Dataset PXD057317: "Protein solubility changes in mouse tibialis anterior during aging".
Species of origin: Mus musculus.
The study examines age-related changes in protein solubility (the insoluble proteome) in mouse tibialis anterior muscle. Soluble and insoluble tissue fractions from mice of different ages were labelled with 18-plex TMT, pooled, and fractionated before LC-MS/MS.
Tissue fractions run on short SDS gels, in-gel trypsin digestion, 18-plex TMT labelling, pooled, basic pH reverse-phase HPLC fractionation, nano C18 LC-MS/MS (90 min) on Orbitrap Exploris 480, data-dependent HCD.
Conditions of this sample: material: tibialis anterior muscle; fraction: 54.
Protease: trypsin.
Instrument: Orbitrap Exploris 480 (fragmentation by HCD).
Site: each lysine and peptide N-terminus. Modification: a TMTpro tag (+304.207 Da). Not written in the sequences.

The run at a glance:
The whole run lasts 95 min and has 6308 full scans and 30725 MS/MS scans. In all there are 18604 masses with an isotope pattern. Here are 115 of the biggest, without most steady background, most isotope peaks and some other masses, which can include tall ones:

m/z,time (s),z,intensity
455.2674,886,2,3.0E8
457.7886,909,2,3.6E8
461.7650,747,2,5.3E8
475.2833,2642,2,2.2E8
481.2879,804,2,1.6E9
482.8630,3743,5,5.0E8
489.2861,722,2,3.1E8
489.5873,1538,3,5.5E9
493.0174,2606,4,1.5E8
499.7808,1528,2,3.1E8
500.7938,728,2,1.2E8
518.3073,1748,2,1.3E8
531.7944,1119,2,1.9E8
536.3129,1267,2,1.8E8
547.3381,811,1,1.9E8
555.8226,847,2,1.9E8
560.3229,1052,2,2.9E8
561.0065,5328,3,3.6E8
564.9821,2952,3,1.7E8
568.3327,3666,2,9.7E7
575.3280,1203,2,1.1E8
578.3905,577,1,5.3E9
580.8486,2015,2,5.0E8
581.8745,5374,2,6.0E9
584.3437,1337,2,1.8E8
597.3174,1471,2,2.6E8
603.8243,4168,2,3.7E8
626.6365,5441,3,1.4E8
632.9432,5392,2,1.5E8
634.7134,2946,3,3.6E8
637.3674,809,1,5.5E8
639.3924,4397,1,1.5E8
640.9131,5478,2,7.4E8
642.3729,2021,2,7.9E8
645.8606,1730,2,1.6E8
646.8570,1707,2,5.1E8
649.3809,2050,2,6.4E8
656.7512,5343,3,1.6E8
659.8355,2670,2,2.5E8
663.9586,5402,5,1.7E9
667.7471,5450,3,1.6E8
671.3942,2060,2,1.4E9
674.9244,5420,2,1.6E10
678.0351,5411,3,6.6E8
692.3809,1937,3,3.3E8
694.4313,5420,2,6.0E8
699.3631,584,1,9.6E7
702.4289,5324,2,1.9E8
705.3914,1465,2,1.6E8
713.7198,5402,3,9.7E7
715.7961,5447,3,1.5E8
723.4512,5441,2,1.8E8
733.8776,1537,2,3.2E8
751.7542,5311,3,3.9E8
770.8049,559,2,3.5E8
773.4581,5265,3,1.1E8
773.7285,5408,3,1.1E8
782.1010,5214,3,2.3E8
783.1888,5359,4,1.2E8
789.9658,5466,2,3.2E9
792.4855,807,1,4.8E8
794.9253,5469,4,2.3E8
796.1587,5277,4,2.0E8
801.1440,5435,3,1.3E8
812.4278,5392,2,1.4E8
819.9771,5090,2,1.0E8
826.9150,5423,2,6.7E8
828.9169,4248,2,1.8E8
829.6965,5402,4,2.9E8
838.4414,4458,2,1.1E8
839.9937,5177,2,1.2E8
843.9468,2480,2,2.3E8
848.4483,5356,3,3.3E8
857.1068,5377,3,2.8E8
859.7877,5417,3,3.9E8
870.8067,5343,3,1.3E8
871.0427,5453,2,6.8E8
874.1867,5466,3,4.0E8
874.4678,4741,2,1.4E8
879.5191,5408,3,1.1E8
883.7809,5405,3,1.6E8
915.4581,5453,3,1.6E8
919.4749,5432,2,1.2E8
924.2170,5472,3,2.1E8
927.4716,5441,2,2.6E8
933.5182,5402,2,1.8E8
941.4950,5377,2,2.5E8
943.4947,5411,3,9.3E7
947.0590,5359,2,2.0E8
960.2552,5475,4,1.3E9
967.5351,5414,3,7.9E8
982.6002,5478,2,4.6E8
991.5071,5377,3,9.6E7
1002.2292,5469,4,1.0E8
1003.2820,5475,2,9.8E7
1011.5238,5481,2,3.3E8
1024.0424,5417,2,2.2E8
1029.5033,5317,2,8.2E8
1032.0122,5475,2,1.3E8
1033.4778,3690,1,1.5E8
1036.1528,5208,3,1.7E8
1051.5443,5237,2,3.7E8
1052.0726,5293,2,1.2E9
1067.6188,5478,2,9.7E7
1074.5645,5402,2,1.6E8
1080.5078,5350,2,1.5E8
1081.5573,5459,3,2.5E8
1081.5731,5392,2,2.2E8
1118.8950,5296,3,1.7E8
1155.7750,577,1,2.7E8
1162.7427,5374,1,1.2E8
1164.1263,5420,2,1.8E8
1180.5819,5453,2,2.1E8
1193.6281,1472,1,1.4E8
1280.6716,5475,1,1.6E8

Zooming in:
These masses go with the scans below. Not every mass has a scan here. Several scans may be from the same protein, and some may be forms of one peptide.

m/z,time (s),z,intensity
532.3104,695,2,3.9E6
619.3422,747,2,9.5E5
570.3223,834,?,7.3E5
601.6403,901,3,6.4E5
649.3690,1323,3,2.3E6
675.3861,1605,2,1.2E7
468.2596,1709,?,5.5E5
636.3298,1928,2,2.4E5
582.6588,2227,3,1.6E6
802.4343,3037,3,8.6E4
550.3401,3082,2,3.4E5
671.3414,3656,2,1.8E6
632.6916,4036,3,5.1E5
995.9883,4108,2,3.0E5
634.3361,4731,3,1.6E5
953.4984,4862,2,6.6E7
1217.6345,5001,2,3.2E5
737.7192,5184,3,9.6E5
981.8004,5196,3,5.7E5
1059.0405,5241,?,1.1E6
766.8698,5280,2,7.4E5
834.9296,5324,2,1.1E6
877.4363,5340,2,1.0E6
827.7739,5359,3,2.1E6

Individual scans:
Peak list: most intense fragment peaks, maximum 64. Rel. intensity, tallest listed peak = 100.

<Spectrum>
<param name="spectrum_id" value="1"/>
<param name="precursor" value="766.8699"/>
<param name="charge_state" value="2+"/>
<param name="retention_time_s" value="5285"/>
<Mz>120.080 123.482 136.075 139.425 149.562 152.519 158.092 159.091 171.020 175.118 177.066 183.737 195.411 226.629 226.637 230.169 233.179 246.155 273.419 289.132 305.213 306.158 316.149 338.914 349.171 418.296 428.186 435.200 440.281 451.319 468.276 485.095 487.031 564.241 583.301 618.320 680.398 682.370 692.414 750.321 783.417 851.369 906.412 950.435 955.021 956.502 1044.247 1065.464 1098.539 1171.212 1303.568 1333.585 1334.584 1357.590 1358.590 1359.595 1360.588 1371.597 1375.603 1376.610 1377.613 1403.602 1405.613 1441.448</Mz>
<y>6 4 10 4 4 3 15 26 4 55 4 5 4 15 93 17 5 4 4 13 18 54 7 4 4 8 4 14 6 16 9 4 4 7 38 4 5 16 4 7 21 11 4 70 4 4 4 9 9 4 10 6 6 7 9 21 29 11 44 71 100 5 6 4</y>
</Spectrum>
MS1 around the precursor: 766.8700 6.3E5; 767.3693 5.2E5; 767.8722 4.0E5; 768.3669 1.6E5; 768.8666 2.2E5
Top hit: YDVTWEEMR
Est. probability: 0.99
Also possible: none close
Interpreted peaks: 136.075 = imm. Y | 158.092 = y1-NH3 | 159.091 = imm. W | 175.118 = y1 | 289.132 = y2-NH3 | 305.213 = tag ion | 306.158 = y2 | 316.149 = internal DVT | 435.200 = y3 | 440.281 = a1 | 468.276 = b1 | 564.241 = y4 | 583.301 = b2 | 682.370 = b3 | 750.321 = y5 | 783.417 = b4 | 851.369 = y6 | 950.435 = y7 | 1065.464 = y8 | 1098.539 = b6

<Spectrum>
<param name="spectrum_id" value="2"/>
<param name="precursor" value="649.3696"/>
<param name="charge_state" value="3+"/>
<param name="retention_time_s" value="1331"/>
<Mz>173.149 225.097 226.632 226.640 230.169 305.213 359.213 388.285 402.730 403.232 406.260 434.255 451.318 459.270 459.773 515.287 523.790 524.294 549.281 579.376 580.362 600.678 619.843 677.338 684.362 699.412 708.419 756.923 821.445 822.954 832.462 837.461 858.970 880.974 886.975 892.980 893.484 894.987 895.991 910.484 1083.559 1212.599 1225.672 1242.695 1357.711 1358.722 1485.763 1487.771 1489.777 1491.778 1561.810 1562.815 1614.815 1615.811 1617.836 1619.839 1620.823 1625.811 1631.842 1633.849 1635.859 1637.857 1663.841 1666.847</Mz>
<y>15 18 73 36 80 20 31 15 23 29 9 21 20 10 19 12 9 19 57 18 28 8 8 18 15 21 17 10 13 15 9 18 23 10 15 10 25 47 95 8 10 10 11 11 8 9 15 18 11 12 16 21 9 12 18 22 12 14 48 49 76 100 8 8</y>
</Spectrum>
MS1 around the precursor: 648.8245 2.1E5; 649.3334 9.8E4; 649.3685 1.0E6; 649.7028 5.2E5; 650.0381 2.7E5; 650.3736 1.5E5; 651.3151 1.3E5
Top hit: EDQKEEKQ
Est. probability: 0.90
Also possible: none close
Interpreted peaks: 305.213 = tag ion | 406.260 = a1 | 434.255 = b1 | 549.281 = b2 | 579.376 = y2 | 619.843 = b5^2 | 677.338 = b3 | 684.362 = b6^2 | 699.412 = y6^2 | 708.419 = y3 | 756.923 = y7^2 | 837.461 = y4

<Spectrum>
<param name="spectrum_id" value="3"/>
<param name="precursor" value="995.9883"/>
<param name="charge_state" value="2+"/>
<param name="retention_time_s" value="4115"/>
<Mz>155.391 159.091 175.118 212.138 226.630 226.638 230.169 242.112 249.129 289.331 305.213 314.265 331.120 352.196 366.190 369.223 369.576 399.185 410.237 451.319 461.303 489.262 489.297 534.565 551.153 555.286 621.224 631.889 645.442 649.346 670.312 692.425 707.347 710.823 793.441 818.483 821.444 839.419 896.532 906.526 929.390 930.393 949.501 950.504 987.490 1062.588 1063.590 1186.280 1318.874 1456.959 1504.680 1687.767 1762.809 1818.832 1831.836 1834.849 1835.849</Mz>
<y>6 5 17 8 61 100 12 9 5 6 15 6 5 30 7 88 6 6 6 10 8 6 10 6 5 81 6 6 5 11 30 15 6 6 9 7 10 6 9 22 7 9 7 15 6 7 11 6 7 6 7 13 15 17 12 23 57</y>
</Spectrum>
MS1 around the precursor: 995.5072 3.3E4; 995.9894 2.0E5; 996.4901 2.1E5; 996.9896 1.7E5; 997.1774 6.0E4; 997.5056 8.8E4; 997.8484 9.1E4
Top hit: PSGFQQIGSDDGEPPR
Est. probability: 0.99
Also possible: none close
Interpreted peaks: 175.118 = y1 | 305.213 = tag ion | 352.196 = y3-NH3 | 369.223 = y3 | 461.303 = a2 | 489.297 = b2 | 555.286 = y5 | 670.312 = y6 | 793.441 = a5 | 821.444 = b5 | 929.390 = y9 | 949.501 = b6 | 1062.588 = b7

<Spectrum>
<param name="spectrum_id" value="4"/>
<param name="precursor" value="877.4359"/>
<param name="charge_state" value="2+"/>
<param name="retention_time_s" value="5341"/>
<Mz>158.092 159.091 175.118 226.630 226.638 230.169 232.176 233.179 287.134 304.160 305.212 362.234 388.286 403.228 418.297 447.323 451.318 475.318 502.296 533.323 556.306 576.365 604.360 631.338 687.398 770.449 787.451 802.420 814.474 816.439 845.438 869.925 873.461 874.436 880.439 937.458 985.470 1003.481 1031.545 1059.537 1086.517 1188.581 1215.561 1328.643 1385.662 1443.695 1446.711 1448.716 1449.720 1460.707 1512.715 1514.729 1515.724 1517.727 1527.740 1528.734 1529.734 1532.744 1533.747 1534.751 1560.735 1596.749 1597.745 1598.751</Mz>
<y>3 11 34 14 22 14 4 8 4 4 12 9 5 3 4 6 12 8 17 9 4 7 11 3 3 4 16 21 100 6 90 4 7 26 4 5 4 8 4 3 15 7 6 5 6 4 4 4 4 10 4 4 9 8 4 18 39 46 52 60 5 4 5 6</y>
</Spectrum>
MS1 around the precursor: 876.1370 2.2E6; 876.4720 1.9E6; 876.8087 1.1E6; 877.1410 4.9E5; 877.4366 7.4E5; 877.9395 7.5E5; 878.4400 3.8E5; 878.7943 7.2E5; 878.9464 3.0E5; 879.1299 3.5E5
Top hit: GLEM[Oxidation]EGWEVVER
Est. probability: 0.99
Also possible: none close
Interpreted peaks: 158.092 = y1-NH3 | 159.091 = imm. W | 175.118 = y1 | 287.134 = y2-NH3 | 304.160 = y2 | 305.212 = tag ion | 362.234 = b1 | 403.228 = y3 | 447.323 = a2 | 475.318 = b2 | 502.296 = y4 | 576.365 = a3 | 604.360 = b3 | 631.338 = y5 | 687.398 = b4-CH4SO | 816.439 = b5-CH4SO | 845.438 = parent-CH4SO^2 | 873.461 = b6-CH4SO | 874.436 = y7 | 880.439 = b5 | 937.458 = b6 | 985.470 = y8-H2O | 1003.481 = y8 | 1059.537 = b7-CH4SO | 1086.517 = y9-CH4SO | 1188.581 = b8-CH4SO | 1215.561 = y10-CH4SO | 1328.643 = y11-CH4SO

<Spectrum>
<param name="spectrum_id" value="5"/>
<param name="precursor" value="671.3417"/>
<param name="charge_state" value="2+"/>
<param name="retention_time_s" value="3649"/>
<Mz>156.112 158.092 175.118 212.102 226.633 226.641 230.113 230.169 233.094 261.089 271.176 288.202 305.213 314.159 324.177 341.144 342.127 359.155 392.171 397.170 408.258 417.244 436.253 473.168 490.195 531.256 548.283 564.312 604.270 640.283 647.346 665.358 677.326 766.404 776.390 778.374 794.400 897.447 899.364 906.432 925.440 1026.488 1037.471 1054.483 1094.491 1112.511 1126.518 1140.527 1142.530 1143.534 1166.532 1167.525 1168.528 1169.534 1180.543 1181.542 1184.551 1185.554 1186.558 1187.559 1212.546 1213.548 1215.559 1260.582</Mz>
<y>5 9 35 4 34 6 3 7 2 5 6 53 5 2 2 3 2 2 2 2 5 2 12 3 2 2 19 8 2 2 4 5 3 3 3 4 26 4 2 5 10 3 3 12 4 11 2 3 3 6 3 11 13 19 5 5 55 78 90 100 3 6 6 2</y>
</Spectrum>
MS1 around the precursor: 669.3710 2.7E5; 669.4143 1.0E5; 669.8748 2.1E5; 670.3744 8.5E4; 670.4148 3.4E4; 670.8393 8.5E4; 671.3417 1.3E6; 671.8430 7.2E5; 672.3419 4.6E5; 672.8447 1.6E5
Top hit: MQTEMELR
Est. probability: 0.99
Also possible: none close
Interpreted peaks: 158.092 = y1-NH3 | 175.118 = y1 | 271.176 = y2-NH3 | 288.202 = y2 | 305.213 = tag ion | 341.144 = internal QTE-H2O | 359.155 = internal QTE | 408.258 = a1 | 417.244 = y3 | 436.253 = b1 | 490.195 = internal QTEM | 531.256 = y4-NH3 | 548.283 = y4 | 564.312 = b2 | 647.346 = b3-H2O | 665.358 = b3 | 677.326 = y5 | 766.404 = a4 | 776.390 = b4-H2O | 778.374 = y6 | 794.400 = b4 | 897.447 = a5 | 906.432 = y7 | 925.440 = b5 | 1026.488 = a6 | 1054.483 = b6

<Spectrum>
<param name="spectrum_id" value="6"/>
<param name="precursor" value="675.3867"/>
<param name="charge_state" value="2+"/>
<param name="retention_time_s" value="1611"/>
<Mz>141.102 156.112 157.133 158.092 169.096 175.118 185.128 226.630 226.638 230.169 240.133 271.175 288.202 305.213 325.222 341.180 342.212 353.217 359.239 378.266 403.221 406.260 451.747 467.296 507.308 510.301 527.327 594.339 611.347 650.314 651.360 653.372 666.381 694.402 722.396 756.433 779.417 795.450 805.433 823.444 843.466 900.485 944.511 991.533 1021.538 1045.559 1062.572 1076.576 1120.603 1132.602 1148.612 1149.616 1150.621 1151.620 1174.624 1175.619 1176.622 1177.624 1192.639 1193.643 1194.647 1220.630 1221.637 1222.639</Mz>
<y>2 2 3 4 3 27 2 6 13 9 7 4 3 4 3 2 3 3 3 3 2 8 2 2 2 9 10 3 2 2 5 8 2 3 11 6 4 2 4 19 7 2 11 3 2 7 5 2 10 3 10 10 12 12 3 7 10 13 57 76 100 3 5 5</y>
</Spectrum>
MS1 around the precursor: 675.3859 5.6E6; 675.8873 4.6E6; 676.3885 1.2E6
Top hit: TTSGATPAAIR
Est. probability: 0.99
Also possible: none close
Interpreted peaks: 158.092 = y1-NH3 | 175.118 = y1 | 240.133 = internal PAA | 271.175 = y2-NH3 | 288.202 = y2 | 305.213 = tag ion | 341.180 = internal ATPA | 342.212 = y3-NH3 | 353.217 = internal PAAI | 359.239 = y3 | 378.266 = a1 | 406.260 = b1 | 507.308 = b2 | 510.301 = y5-NH3 | 527.327 = y5 | 594.339 = b3 | 611.347 = y6-NH3 | 651.360 = b4 | 666.381 = parent-H2O^2 | 694.402 = a5 | 722.396 = b5 | 756.433 = y8 | 795.450 = a6 | 805.433 = b6-H2O | 823.444 = b6 | 843.466 = y9 | 944.511 = y10 | 991.533 = b8 | 1062.572 = b9

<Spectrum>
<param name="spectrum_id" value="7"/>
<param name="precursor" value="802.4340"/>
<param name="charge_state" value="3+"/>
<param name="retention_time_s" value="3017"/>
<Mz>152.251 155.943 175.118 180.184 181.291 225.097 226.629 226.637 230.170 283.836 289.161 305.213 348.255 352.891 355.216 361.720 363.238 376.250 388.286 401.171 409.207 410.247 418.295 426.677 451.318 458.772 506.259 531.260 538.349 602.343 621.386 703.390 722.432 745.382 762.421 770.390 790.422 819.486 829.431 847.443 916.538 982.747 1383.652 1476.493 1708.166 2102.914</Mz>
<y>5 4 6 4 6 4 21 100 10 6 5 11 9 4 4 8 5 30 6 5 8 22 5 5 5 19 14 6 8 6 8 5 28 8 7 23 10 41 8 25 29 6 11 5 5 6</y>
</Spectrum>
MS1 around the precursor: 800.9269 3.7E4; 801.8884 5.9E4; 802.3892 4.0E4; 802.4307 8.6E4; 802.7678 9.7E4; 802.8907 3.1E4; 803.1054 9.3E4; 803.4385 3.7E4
Top hit: APETSGPPPVDHPPPSSK
Est. probability: 0.99
Also possible: none close
Interpreted peaks: 305.213 = tag ion | 348.255 = a1 | 361.720 = y4^2 | 376.250 = b1 | 409.207 = internal PPVD | 410.247 = y5^2 | 451.318 = y1 | 458.772 = y6^2 | 506.259 = internal PPPVD | 538.349 = y2 | 602.343 = b3 | 703.390 = b4 | 722.432 = y4 | 745.382 = b12^2 | 762.421 = a5 | 790.422 = b5 | 819.486 = y5 | 829.431 = b6-H2O | 847.443 = b6 | 916.538 = y6

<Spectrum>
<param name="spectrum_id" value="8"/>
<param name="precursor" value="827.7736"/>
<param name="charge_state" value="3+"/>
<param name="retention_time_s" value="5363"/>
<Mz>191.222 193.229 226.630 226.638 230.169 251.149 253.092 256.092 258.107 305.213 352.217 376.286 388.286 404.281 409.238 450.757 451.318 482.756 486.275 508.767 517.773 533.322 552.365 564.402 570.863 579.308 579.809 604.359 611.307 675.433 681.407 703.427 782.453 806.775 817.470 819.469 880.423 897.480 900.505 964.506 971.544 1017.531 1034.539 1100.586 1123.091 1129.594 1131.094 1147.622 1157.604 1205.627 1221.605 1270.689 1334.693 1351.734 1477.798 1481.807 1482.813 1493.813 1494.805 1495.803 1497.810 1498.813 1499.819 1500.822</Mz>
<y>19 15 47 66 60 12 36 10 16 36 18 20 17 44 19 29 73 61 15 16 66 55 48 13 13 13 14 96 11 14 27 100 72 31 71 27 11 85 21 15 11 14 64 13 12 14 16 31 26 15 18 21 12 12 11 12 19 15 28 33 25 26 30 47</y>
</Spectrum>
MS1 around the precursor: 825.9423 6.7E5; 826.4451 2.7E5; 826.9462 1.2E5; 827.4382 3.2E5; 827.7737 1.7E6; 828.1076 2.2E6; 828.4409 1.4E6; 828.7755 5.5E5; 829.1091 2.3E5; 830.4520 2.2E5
Top hit: VEAVNM[Oxidation]AEGIIHDTETK
Est. probability: 0.99
Also possible: none close
Interpreted peaks: 251.149 = internal IH | 253.092 = internal HD | 258.107 = internal AEG | 305.213 = tag ion | 376.286 = a1 | 404.281 = b1 | 451.318 = y1 | 508.767 = y6-H2O^2 | 517.773 = y6^2 | 533.322 = b2 | 552.365 = y2 | 604.359 = b3 | 675.433 = a4 | 681.407 = y3 | 703.427 = b4 | 782.453 = y4 | 817.470 = b5 | 897.480 = y5 | 900.505 = b6-CH4SO | 964.506 = b6 | 971.544 = b7-CH4SO | 1017.531 = b7-H2O | 1034.539 = y6 | 1100.586 = b8-CH4SO | 1147.622 = y7 | 1157.604 = b9-CH4SO | 1221.605 = b9 | 1270.689 = b10-CH4SO | 1334.693 = b10

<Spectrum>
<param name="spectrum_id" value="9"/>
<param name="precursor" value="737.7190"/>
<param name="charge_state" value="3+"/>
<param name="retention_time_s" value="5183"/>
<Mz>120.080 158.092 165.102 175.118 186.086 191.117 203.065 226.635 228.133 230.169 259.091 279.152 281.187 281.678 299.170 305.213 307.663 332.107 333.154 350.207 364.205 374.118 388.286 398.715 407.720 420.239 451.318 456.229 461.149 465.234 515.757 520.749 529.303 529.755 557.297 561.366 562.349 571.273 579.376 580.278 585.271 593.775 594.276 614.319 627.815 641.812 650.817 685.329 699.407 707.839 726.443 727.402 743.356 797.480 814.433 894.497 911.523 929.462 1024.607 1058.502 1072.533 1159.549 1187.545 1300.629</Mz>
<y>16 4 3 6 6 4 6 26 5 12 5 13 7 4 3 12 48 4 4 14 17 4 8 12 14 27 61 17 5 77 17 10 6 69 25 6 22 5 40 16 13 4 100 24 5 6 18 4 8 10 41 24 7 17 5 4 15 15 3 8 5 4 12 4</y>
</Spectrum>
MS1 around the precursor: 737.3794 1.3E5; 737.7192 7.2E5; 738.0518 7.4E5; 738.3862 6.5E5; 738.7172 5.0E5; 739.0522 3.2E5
Top hit: DHGLSDEELNAFQK
Est. probability: 0.99
Also possible: none close
Interpreted peaks: 120.080 = imm. F | 158.092 = internal NA-CO | 186.086 = internal NA | 203.065 = internal SD | 228.133 = internal LN | 259.091 = internal EE | 279.152 = b2^2 | 281.678 = y2-NH3^2 | 299.170 = internal LNA | 305.213 = tag ion | 307.663 = b3^2 | 332.107 = internal SDE | 333.154 = internal NAF | 364.205 = b4^2 | 374.118 = internal DEE | 398.715 = b5-H2O^2 | 407.720 = b5^2 | 420.239 = b1 | 451.318 = y1 | 456.229 = b6-H2O^2 | 461.149 = internal SDEE | 465.234 = b6^2 | 520.749 = b7-H2O^2 | 529.303 = a2 | 529.755 = b7^2 | 557.297 = b2 | 561.366 = y2-H2O | 562.349 = y2-NH3 | 579.376 = y2 | 585.271 = b8-H2O^2 | 594.276 = b8^2 | 614.319 = b3 | 641.812 = b9-H2O^2 | 650.817 = b9^2 | 699.407 = a4 | 707.839 = b10^2 | 726.443 = y3 | 727.402 = b4 | 743.356 = b11^2 | 797.480 = y4 | 814.433 = b5 | 894.497 = y5-NH3 | 911.523 = y5 | 929.462 = b6 | 1024.607 = y6 | 1058.502 = b7 | 1159.549 = a8 | 1187.545 = b8 | 1300.629 = b9

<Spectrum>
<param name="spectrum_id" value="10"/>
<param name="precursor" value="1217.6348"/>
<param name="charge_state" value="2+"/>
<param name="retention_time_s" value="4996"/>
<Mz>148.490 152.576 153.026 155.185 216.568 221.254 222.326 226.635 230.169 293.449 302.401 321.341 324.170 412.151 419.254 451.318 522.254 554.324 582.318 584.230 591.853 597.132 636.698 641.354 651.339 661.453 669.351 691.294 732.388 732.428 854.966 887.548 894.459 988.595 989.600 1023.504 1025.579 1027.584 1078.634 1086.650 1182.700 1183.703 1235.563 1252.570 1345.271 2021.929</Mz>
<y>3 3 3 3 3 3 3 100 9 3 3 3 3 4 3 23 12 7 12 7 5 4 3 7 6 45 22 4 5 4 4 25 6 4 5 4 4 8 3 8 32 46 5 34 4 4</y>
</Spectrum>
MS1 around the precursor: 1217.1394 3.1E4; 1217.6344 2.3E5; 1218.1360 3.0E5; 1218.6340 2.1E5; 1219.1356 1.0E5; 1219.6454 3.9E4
Top hit: GGYSPQEGGDPPTPEPLK
Est. probability: 0.99
Also possible: none close
Interpreted peaks: 419.254 = b2 | 451.318 = y1 | 522.254 = internal PPTPE | 554.324 = a3 | 582.318 = b3 | 584.230 = internal PQEGGD | 641.354 = a4 | 651.339 = b4-H2O | 661.453 = y3 | 669.351 = b4 | 887.548 = y5 | 894.459 = b6 | 988.595 = y6 | 1023.504 = b7 | 1182.700 = y8 | 1183.703 = y8 isotope | 1252.570 = b10

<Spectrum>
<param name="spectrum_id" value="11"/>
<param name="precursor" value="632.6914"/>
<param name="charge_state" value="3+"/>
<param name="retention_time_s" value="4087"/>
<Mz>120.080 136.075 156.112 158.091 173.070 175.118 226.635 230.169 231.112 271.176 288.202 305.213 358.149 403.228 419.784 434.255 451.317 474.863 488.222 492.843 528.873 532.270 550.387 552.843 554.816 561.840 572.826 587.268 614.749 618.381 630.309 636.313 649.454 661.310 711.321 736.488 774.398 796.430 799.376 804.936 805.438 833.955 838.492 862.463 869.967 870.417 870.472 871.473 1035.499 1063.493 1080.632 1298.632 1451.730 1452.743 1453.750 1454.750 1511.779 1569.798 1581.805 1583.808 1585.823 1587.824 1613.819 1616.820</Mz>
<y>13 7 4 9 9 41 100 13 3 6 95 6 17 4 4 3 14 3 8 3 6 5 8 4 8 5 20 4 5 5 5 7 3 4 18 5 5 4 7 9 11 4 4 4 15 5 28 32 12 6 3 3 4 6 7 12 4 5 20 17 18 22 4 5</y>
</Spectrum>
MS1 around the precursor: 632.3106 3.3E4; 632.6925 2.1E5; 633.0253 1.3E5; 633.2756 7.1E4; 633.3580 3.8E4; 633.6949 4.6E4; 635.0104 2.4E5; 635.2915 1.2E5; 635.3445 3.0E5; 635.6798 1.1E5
Top hit: EKQQLEEDLR
Est. probability: 0.99
Also possible: none close
Interpreted peaks: 158.091 = y1-NH3 | 175.118 = y1 | 271.176 = y2-NH3 | 288.202 = y2 | 305.213 = tag ion | 403.228 = y3 | 434.255 = b1 | 532.270 = y4 | 561.840 = b4^2 | 618.381 = b5^2 | 661.310 = y5 | 774.398 = y6 | 796.430 = b8-NH3^2 | 804.936 = b8^2 | 805.438 = b8^2 isotope

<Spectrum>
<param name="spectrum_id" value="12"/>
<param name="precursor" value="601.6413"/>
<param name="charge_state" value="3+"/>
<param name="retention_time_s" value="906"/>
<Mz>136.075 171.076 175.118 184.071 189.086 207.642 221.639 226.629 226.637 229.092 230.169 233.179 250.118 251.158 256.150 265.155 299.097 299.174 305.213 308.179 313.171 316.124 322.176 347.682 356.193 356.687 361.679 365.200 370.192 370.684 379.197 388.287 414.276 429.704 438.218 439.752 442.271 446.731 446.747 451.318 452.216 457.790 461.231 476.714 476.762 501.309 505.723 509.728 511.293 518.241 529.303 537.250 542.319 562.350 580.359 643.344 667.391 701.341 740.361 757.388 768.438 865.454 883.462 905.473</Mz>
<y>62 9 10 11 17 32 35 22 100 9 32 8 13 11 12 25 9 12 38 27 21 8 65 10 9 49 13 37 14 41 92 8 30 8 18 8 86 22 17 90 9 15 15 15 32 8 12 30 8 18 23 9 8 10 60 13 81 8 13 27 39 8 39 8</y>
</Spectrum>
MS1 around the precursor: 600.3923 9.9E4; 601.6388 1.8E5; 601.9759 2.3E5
Top hit: HSNNYDTSEK
Est. probability: 0.99
Also possible: none close
Interpreted peaks: 136.075 = imm. Y | 171.076 = internal TS-H2O | 189.086 = internal TS | 221.639 = b1^2 | 229.092 = internal NN | 256.150 = b2-H2O^2 | 265.155 = b2^2 | 305.213 = tag ion | 313.171 = b3-H2O^2 | 316.124 = internal SNN | 322.176 = b3^2 | 370.192 = b4-H2O^2 | 370.684 = b4-NH3^2 | 379.197 = b4^2 | 414.276 = a1 | 442.271 = b1 | 451.318 = y1 | 452.216 = b5-NH3^2 | 501.309 = a2 | 509.728 = b6-NH3^2 | 511.293 = b2-H2O | 518.241 = b6^2 | 529.303 = b2 | 562.350 = y2-H2O | 580.359 = y2 | 643.344 = b3 | 667.391 = y3 | 740.361 = b4-NH3 | 757.388 = b4 | 768.438 = y4 | 865.454 = y5-H2O | 883.462 = y5

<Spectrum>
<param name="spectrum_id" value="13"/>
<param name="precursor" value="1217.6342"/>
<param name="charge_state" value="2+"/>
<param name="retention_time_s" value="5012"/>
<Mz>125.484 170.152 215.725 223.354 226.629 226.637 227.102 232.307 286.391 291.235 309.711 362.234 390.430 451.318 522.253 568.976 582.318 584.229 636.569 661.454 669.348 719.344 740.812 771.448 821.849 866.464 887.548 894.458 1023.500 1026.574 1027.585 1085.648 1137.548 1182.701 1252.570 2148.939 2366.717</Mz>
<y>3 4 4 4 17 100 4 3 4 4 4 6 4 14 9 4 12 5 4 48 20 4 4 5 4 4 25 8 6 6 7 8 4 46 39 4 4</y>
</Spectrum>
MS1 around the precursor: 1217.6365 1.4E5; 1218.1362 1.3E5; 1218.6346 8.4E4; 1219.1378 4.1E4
Same precursor as scan 10 and at about the same time. Shared peaks include that scan's b4, b6, b7, b10, y1, y3, y5 and y8.
Top hit: GGYSPQEGGDPPTPEPLK
Est. probability: 0.99
Also possible: none close
Interpreted peaks: 227.102 = internal PE | 362.234 = b1 | 451.318 = y1 | 522.253 = internal PPTPE | 582.318 = b3 | 584.229 = internal PQEGGD | 661.454 = y3 | 669.348 = b4 | 866.464 = a6 | 887.548 = y5 | 894.458 = b6 | 1023.500 = b7 | 1085.648 = y7 | 1137.548 = b9 | 1182.701 = y8 | 1252.570 = b10

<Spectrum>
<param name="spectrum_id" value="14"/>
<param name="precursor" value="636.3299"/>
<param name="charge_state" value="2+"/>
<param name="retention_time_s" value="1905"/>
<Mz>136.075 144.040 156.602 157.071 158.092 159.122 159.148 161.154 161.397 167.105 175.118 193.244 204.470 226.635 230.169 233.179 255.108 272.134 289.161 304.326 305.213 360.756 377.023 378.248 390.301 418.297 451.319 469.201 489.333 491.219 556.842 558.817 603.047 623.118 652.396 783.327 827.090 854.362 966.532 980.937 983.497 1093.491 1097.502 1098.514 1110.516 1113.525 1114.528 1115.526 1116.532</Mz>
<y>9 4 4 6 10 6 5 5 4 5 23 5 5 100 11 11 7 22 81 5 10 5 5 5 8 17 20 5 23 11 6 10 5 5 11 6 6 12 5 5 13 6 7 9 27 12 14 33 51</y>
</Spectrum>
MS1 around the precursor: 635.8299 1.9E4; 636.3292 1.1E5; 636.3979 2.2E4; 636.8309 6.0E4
Top hit: LAYESDNR
Est. probability: 0.95
Also possible: none close
Interpreted peaks: 136.075 = imm. Y | 158.092 = y1-NH3 | 175.118 = y1 | 272.134 = y2-NH3 | 289.161 = y2 | 305.213 = tag ion | 390.301 = a1 | 418.297 = b1 | 489.333 = b2 | 491.219 = y4 | 652.396 = b3 | 783.327 = y6 | 854.362 = y7 | 983.497 = b6

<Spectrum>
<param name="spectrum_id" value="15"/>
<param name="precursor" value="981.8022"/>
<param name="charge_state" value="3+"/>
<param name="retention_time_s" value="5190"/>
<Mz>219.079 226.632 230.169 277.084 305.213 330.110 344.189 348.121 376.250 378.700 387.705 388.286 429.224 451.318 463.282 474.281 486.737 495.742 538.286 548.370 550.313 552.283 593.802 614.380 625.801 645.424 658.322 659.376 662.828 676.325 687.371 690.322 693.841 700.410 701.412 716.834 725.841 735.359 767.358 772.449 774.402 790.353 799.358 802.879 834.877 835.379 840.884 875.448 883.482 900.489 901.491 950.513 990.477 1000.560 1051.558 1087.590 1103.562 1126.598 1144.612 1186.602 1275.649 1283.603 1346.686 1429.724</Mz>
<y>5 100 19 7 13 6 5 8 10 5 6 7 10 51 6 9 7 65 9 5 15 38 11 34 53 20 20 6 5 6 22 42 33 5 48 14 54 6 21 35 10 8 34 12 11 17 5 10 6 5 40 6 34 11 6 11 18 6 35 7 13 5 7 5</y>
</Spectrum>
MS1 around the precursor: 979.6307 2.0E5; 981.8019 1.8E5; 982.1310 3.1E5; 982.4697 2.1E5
Top hit: ASSHSTDLM[Oxidation]EAM[Oxidation]AMGSVEASYK
Est. probability: 0.99
Also possible: none close
Interpreted peaks: 219.079 = internal AM[Oxidation] | 277.084 = internal M[Oxidation]E | 305.213 = tag ion | 330.110 = internal M[Oxidation]EA-H2O | 344.189 = b4^2 | 348.121 = internal M[Oxidation]EA | 376.250 = b1 | 378.700 = b5-H2O^2 | 387.705 = b5^2 | 429.224 = b6-H2O^2 | 451.318 = y1 | 463.282 = b2 | 486.737 = b7-H2O^2 | 495.742 = b7^2 | 550.313 = b3 | 552.283 = b8^2 | 614.380 = y2 | 625.801 = b9^2 | 659.376 = a4 | 687.371 = b4 | 690.322 = b10^2 | 701.412 = y3 | 716.834 = b11-H2O^2 | 725.841 = b11^2 | 772.449 = y4 | 774.402 = b5 | 790.353 = b12-H2O^2 | 799.358 = b12^2 | 834.877 = b13^2 | 835.379 = b13^2 isotope | 875.448 = b6 | 883.482 = y5-H2O | 901.491 = y5 | 990.477 = b7 | 1000.560 = y6 | 1087.590 = y7 | 1103.562 = b8 | 1126.598 = y8-H2O | 1144.612 = y8 | 1186.602 = b9-CH4SO | 1275.649 = y9 | 1346.686 = y10 | 1429.724 = y11-CH4SO

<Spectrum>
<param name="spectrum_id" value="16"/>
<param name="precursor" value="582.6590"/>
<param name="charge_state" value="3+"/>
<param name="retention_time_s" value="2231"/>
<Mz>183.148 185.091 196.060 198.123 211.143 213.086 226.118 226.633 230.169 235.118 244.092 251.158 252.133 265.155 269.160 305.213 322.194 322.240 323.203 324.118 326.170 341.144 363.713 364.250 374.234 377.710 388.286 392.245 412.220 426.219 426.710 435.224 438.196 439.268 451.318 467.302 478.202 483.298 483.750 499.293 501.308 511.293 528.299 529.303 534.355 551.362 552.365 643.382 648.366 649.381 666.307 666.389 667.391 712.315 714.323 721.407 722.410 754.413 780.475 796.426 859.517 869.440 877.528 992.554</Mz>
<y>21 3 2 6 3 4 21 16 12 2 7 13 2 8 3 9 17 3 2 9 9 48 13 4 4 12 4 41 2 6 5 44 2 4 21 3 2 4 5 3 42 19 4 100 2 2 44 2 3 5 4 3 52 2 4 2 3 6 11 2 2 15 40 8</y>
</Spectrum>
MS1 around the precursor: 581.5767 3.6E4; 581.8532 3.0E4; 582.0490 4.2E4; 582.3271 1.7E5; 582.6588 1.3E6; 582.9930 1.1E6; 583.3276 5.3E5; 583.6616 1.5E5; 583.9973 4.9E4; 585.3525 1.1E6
Top hit: SHPQDPIDTK
Est. probability: 0.99
Also possible: none close
Interpreted peaks: 183.148 = internal PI-CO | 185.091 = internal DP-CO | 198.123 = internal PQ-CO | 211.143 = internal PI | 213.086 = internal DP | 226.118 = internal PQ | 235.118 = internal HP | 244.092 = internal QD | 265.155 = b2^2 | 305.213 = tag ion | 326.170 = internal DPI | 341.144 = internal PQD | 364.250 = a1 | 377.710 = b4^2 | 392.245 = b1 | 426.219 = b5-H2O^2 | 426.710 = b5-NH3^2 | 435.224 = b5^2 | 438.196 = internal PQDP | 439.268 = y5^2 | 451.318 = y1 | 478.202 = internal HPQD | 483.750 = b6^2 | 501.308 = a2 | 511.293 = b2-H2O | 529.303 = b2 | 534.355 = y2-H2O | 552.365 = y2 | 649.381 = y3-H2O | 666.307 = internal PQDPID | 667.391 = y3 | 754.413 = b4 | 780.475 = y4 | 859.517 = y5-H2O | 869.440 = b5 | 877.528 = y5 | 992.554 = y6

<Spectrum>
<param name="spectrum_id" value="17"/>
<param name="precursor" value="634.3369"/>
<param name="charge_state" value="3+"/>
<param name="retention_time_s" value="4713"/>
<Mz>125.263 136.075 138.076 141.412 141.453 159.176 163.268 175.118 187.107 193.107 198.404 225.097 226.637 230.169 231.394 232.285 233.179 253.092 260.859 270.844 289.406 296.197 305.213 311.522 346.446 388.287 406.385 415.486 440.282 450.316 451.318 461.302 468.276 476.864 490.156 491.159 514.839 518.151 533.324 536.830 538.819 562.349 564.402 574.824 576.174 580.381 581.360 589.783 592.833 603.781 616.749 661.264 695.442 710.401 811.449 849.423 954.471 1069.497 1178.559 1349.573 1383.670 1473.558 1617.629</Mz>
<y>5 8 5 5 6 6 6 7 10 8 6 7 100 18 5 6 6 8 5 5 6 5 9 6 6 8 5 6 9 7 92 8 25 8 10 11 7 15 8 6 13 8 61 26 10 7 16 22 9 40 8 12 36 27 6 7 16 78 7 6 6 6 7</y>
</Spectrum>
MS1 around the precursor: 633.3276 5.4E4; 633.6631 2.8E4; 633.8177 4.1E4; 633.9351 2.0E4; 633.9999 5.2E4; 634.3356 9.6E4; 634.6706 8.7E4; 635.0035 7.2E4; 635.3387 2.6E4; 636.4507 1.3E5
Top hit: YLEEDDHMIK
Est. probability: 0.95
Also possible: none close
Interpreted peaks: 136.075 = imm. Y | 225.097 = internal DH-CO | 253.092 = internal DH | 305.213 = tag ion | 440.282 = a1 | 451.318 = y1 | 468.276 = b1 | 564.402 = y2 | 581.360 = b2 | 603.781 = b7^2 | 695.442 = y3 | 710.401 = b3 | 954.471 = b5 | 1069.497 = b6

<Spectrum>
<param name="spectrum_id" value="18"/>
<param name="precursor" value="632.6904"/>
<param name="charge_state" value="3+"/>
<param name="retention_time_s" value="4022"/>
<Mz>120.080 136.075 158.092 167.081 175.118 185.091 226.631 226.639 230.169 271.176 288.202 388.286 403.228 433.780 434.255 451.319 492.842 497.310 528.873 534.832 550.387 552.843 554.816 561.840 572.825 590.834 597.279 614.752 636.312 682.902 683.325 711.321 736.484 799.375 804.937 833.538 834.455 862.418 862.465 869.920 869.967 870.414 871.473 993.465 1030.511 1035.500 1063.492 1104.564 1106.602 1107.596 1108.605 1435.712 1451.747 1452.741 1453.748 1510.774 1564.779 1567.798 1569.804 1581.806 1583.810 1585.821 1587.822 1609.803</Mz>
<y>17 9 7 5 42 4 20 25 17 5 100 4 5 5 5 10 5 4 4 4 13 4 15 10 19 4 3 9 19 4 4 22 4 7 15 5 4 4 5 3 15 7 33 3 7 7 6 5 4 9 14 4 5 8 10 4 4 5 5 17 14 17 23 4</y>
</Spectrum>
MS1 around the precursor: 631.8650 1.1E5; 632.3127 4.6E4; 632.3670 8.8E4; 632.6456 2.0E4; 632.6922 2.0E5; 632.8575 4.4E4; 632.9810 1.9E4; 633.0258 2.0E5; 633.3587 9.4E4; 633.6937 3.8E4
Same precursor as scan 11. Recurring here: that scan's b1, b4^2, b8^2, y1, y2 and y3.
Top hit: EKQQLEEDLR
Est. probability: 0.99
Also possible: none close
Interpreted peaks: 158.092 = y1-NH3 | 175.118 = y1 | 271.176 = y2-NH3 | 288.202 = y2 | 403.228 = y3 | 433.780 = b2^2 | 434.255 = b1 | 561.840 = b4^2 | 682.902 = b6^2 | 804.937 = b8^2 | 1030.511 = y8

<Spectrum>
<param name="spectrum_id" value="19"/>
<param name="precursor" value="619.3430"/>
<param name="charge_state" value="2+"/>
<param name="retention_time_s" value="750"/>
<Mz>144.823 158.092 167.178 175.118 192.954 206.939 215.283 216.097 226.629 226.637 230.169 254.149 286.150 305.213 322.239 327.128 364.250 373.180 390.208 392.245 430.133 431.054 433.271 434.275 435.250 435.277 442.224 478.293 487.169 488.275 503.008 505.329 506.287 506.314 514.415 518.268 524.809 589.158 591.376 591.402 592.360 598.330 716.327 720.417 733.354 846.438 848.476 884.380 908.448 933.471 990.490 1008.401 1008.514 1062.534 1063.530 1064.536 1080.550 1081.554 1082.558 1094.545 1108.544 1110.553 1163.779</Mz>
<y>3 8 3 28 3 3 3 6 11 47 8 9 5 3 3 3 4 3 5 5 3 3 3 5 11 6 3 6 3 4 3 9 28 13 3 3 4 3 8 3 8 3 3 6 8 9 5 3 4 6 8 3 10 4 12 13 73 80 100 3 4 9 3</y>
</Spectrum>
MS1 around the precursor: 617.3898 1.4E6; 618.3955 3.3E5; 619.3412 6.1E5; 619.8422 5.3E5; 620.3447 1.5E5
Top hit: SISQQSGAR
Est. probability: 0.99
Also possible: none close
Interpreted peaks: 158.092 = y1-NH3 | 175.118 = y1 | 286.150 = y3-NH3 | 305.213 = tag ion | 364.250 = a1 | 373.180 = y4-NH3 | 390.208 = y4 | 392.245 = b1 | 505.329 = b2 | 518.268 = y5 | 592.360 = b3 | 716.327 = y7-NH3 | 720.417 = b4 | 733.354 = y7 | 846.438 = y8 | 848.476 = b5

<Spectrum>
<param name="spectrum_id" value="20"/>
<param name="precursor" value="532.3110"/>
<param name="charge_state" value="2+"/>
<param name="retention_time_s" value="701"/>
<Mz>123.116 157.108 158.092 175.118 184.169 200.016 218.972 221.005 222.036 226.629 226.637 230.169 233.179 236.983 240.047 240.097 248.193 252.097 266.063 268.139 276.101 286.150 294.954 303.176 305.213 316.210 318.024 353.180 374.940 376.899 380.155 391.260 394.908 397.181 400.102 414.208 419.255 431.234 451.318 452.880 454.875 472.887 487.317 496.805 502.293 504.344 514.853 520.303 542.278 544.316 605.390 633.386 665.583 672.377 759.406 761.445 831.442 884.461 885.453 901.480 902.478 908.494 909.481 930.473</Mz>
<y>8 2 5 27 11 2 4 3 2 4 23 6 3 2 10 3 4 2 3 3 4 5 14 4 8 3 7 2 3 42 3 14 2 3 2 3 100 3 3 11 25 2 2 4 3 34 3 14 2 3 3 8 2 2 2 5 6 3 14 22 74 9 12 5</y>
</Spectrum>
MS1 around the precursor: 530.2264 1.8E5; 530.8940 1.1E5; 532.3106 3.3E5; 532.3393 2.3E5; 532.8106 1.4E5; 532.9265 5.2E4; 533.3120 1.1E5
Top hit: SQGALAGR
Est. probability: 0.90
Also possible: none close
Interpreted peaks: 157.108 = y1-H2O | 158.092 = y1-NH3 | 175.118 = y1 | 286.150 = y3-NH3 | 303.176 = y3 | 305.213 = tag ion | 502.293 = b2-H2O | 520.303 = b2 | 544.316 = y6 | 672.377 = y7 | 761.445 = b5

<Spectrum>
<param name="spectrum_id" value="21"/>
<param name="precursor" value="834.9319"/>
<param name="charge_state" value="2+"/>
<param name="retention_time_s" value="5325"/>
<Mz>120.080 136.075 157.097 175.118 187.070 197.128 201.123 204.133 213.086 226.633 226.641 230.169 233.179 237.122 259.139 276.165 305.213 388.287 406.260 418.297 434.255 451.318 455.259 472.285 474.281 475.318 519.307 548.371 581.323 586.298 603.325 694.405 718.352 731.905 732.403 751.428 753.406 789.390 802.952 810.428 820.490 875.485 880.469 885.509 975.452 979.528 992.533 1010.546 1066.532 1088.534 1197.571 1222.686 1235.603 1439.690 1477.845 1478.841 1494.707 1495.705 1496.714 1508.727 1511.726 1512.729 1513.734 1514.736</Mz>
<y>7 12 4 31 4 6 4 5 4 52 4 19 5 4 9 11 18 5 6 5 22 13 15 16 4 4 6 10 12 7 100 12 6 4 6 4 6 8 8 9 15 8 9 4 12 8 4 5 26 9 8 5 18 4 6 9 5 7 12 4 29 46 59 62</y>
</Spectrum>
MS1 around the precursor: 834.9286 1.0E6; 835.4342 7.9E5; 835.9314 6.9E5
Top hit: EFLGEADMPVTR
Est. probability: 0.99
Also possible: none close
Interpreted peaks: 120.080 = imm. F | 175.118 = y1 | 187.070 = internal GE | 197.128 = internal PV | 201.123 = internal VT | 259.139 = y2-NH3 | 276.165 = y2 | 305.213 = tag ion | 406.260 = a1 | 434.255 = b1 | 455.259 = y4-NH3 | 472.285 = y4 | 581.323 = b2 | 586.298 = y5-NH3 | 603.325 = y5 | 694.405 = b3 | 718.352 = y6 | 751.428 = b4 | 789.390 = y7 | 880.469 = b5 | 975.452 = y9 | 1066.532 = b7 | 1088.534 = y10 | 1197.571 = b8 | 1235.603 = y11

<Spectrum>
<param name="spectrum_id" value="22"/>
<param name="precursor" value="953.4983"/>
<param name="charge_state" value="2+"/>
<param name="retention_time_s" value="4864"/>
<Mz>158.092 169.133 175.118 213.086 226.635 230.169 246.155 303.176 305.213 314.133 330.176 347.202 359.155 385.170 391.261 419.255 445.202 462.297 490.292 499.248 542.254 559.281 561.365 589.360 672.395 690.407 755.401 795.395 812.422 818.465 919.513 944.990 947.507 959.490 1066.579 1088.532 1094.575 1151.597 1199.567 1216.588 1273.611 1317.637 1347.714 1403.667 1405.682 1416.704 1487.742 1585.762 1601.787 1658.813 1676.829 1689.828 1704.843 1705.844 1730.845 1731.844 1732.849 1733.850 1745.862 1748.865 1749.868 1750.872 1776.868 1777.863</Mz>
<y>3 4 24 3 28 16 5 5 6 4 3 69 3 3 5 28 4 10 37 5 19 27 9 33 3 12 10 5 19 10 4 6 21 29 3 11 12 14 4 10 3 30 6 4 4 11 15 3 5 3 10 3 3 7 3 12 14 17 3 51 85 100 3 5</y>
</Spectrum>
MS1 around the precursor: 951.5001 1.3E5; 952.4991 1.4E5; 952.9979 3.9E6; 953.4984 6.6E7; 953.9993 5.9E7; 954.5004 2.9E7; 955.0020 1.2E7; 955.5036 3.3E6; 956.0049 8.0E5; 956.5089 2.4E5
Top hit: NAVTQEFGPVPDTAR
Est. probability: 0.99
Also possible: none close
Interpreted peaks: 158.092 = y1-NH3 | 175.118 = y1 | 213.086 = internal PD | 246.155 = y2 | 305.213 = tag ion | 314.133 = internal PDT | 330.176 = y3-NH3 | 347.202 = y3 | 359.155 = internal TQE | 385.170 = internal PDTA | 391.261 = a1 | 419.255 = b1 | 445.202 = y4-NH3 | 462.297 = a2 | 490.292 = b2 | 542.254 = y5-NH3 | 559.281 = y5 | 561.365 = a3 | 589.360 = b3 | 672.395 = b4-H2O | 690.407 = b4 | 755.401 = y7 | 795.395 = y8-NH3 | 812.422 = y8 | 818.465 = b5 | 919.513 = a6 | 944.990 = parent-NH3^2 | 947.507 = b6 | 959.490 = y9 | 1066.579 = a7 | 1088.532 = y10 | 1094.575 = b7 | 1151.597 = b8 | 1199.567 = y11-NH3 | 1216.588 = y11 | 1317.637 = y12 | 1347.714 = b10 | 1416.704 = y13 | 1487.742 = y14

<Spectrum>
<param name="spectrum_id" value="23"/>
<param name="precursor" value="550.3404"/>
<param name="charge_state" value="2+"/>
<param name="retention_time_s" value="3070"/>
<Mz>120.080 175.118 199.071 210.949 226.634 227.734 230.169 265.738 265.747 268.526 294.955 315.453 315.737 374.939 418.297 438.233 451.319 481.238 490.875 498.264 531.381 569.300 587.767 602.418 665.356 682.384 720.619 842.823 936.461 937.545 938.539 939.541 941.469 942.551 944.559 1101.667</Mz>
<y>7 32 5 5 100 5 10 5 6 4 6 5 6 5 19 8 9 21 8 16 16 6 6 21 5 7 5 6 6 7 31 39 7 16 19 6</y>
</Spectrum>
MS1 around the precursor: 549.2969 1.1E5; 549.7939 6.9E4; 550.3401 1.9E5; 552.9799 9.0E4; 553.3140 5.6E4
Top hit: IIAPPER
Est. probability: 0.85
Also possible: something unlisted (0.15)
Interpreted peaks: 175.118 = y1 | 418.297 = b1 | 481.238 = y4-NH3 | 498.264 = y4 | 531.381 = b2 | 569.300 = y5 | 602.418 = b3 | 665.356 = y6-NH3 | 682.384 = y6

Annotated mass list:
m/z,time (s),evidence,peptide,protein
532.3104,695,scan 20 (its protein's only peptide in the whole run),SQGALAGR,Reep4 (rests on one peptide)
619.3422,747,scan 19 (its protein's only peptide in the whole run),SISQQSGAR,Fubp1 (rests on one peptide)
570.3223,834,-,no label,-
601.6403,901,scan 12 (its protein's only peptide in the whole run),HSNNYDTSEK,Inpp5k (rests on one peptide)
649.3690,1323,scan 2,EDQKEEKQ,Hspa9
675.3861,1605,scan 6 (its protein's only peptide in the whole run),TTSGATPAAIR,Capg (rests on one peptide)
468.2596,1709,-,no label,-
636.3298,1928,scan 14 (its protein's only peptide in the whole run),LAYESDNR,Ttc19 (rests on one peptide)
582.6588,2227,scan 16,SHPQDPIDTK,Qars1
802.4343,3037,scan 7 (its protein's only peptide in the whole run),APETSGPPPVDHPPPSSK,Sra1 (rests on one peptide)
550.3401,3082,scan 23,IIAPPER,Acta1 (or a close relative)
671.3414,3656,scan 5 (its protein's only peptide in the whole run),MQTEMELR,Smyd1 (rests on one peptide)
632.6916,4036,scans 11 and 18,EKQQLEEDLR,Cacna1s
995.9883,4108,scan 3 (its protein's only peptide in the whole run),PSGFQQIGSDDGEPPR,Slc2a4 (rests on one peptide)
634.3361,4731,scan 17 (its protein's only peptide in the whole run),YLEEDDHMIK,Nes (rests on one peptide)
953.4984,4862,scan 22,NAVTQEFGPVPDTAR,Aco2
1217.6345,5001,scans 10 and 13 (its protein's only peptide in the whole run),GGYSPQEGGDPPTPEPLK,Cavin4 (rests on one peptide)
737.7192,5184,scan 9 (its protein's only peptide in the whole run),DHGLSDEELNAFQK,Rhot2 (rests on one peptide)
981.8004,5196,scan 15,ASSHSTDLM[Oxidation]EAM[Oxidation]AMGSVEASYK,Pkm
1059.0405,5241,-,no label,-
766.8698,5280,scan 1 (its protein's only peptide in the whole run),YDVTWEEMR,Emc2 (rests on one peptide)
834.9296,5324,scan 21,EFLGEADMPVTR,Cacna1s
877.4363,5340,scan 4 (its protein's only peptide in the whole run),GLEM[Oxidation]EGWEVVER,Dnajc11 (rests on one peptide)
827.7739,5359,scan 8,VEAVNM[Oxidation]AEGIIHDTETK,Hspa9

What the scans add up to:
- Scans 2 and 8: 2 peptides of Stress-70 protein, mitochondrial (Hspa9, P38647). These scans cover residues 579-595 and 672-679 of its 679 residues.
- Scans 11, 18 and 21: 2 peptides of Voltage-dependent L-type calcium channel subunit alpha-1S (Cacna1s, Q02789). These scans cover residues 355-364 and 1689-1700 of its 1852 residues.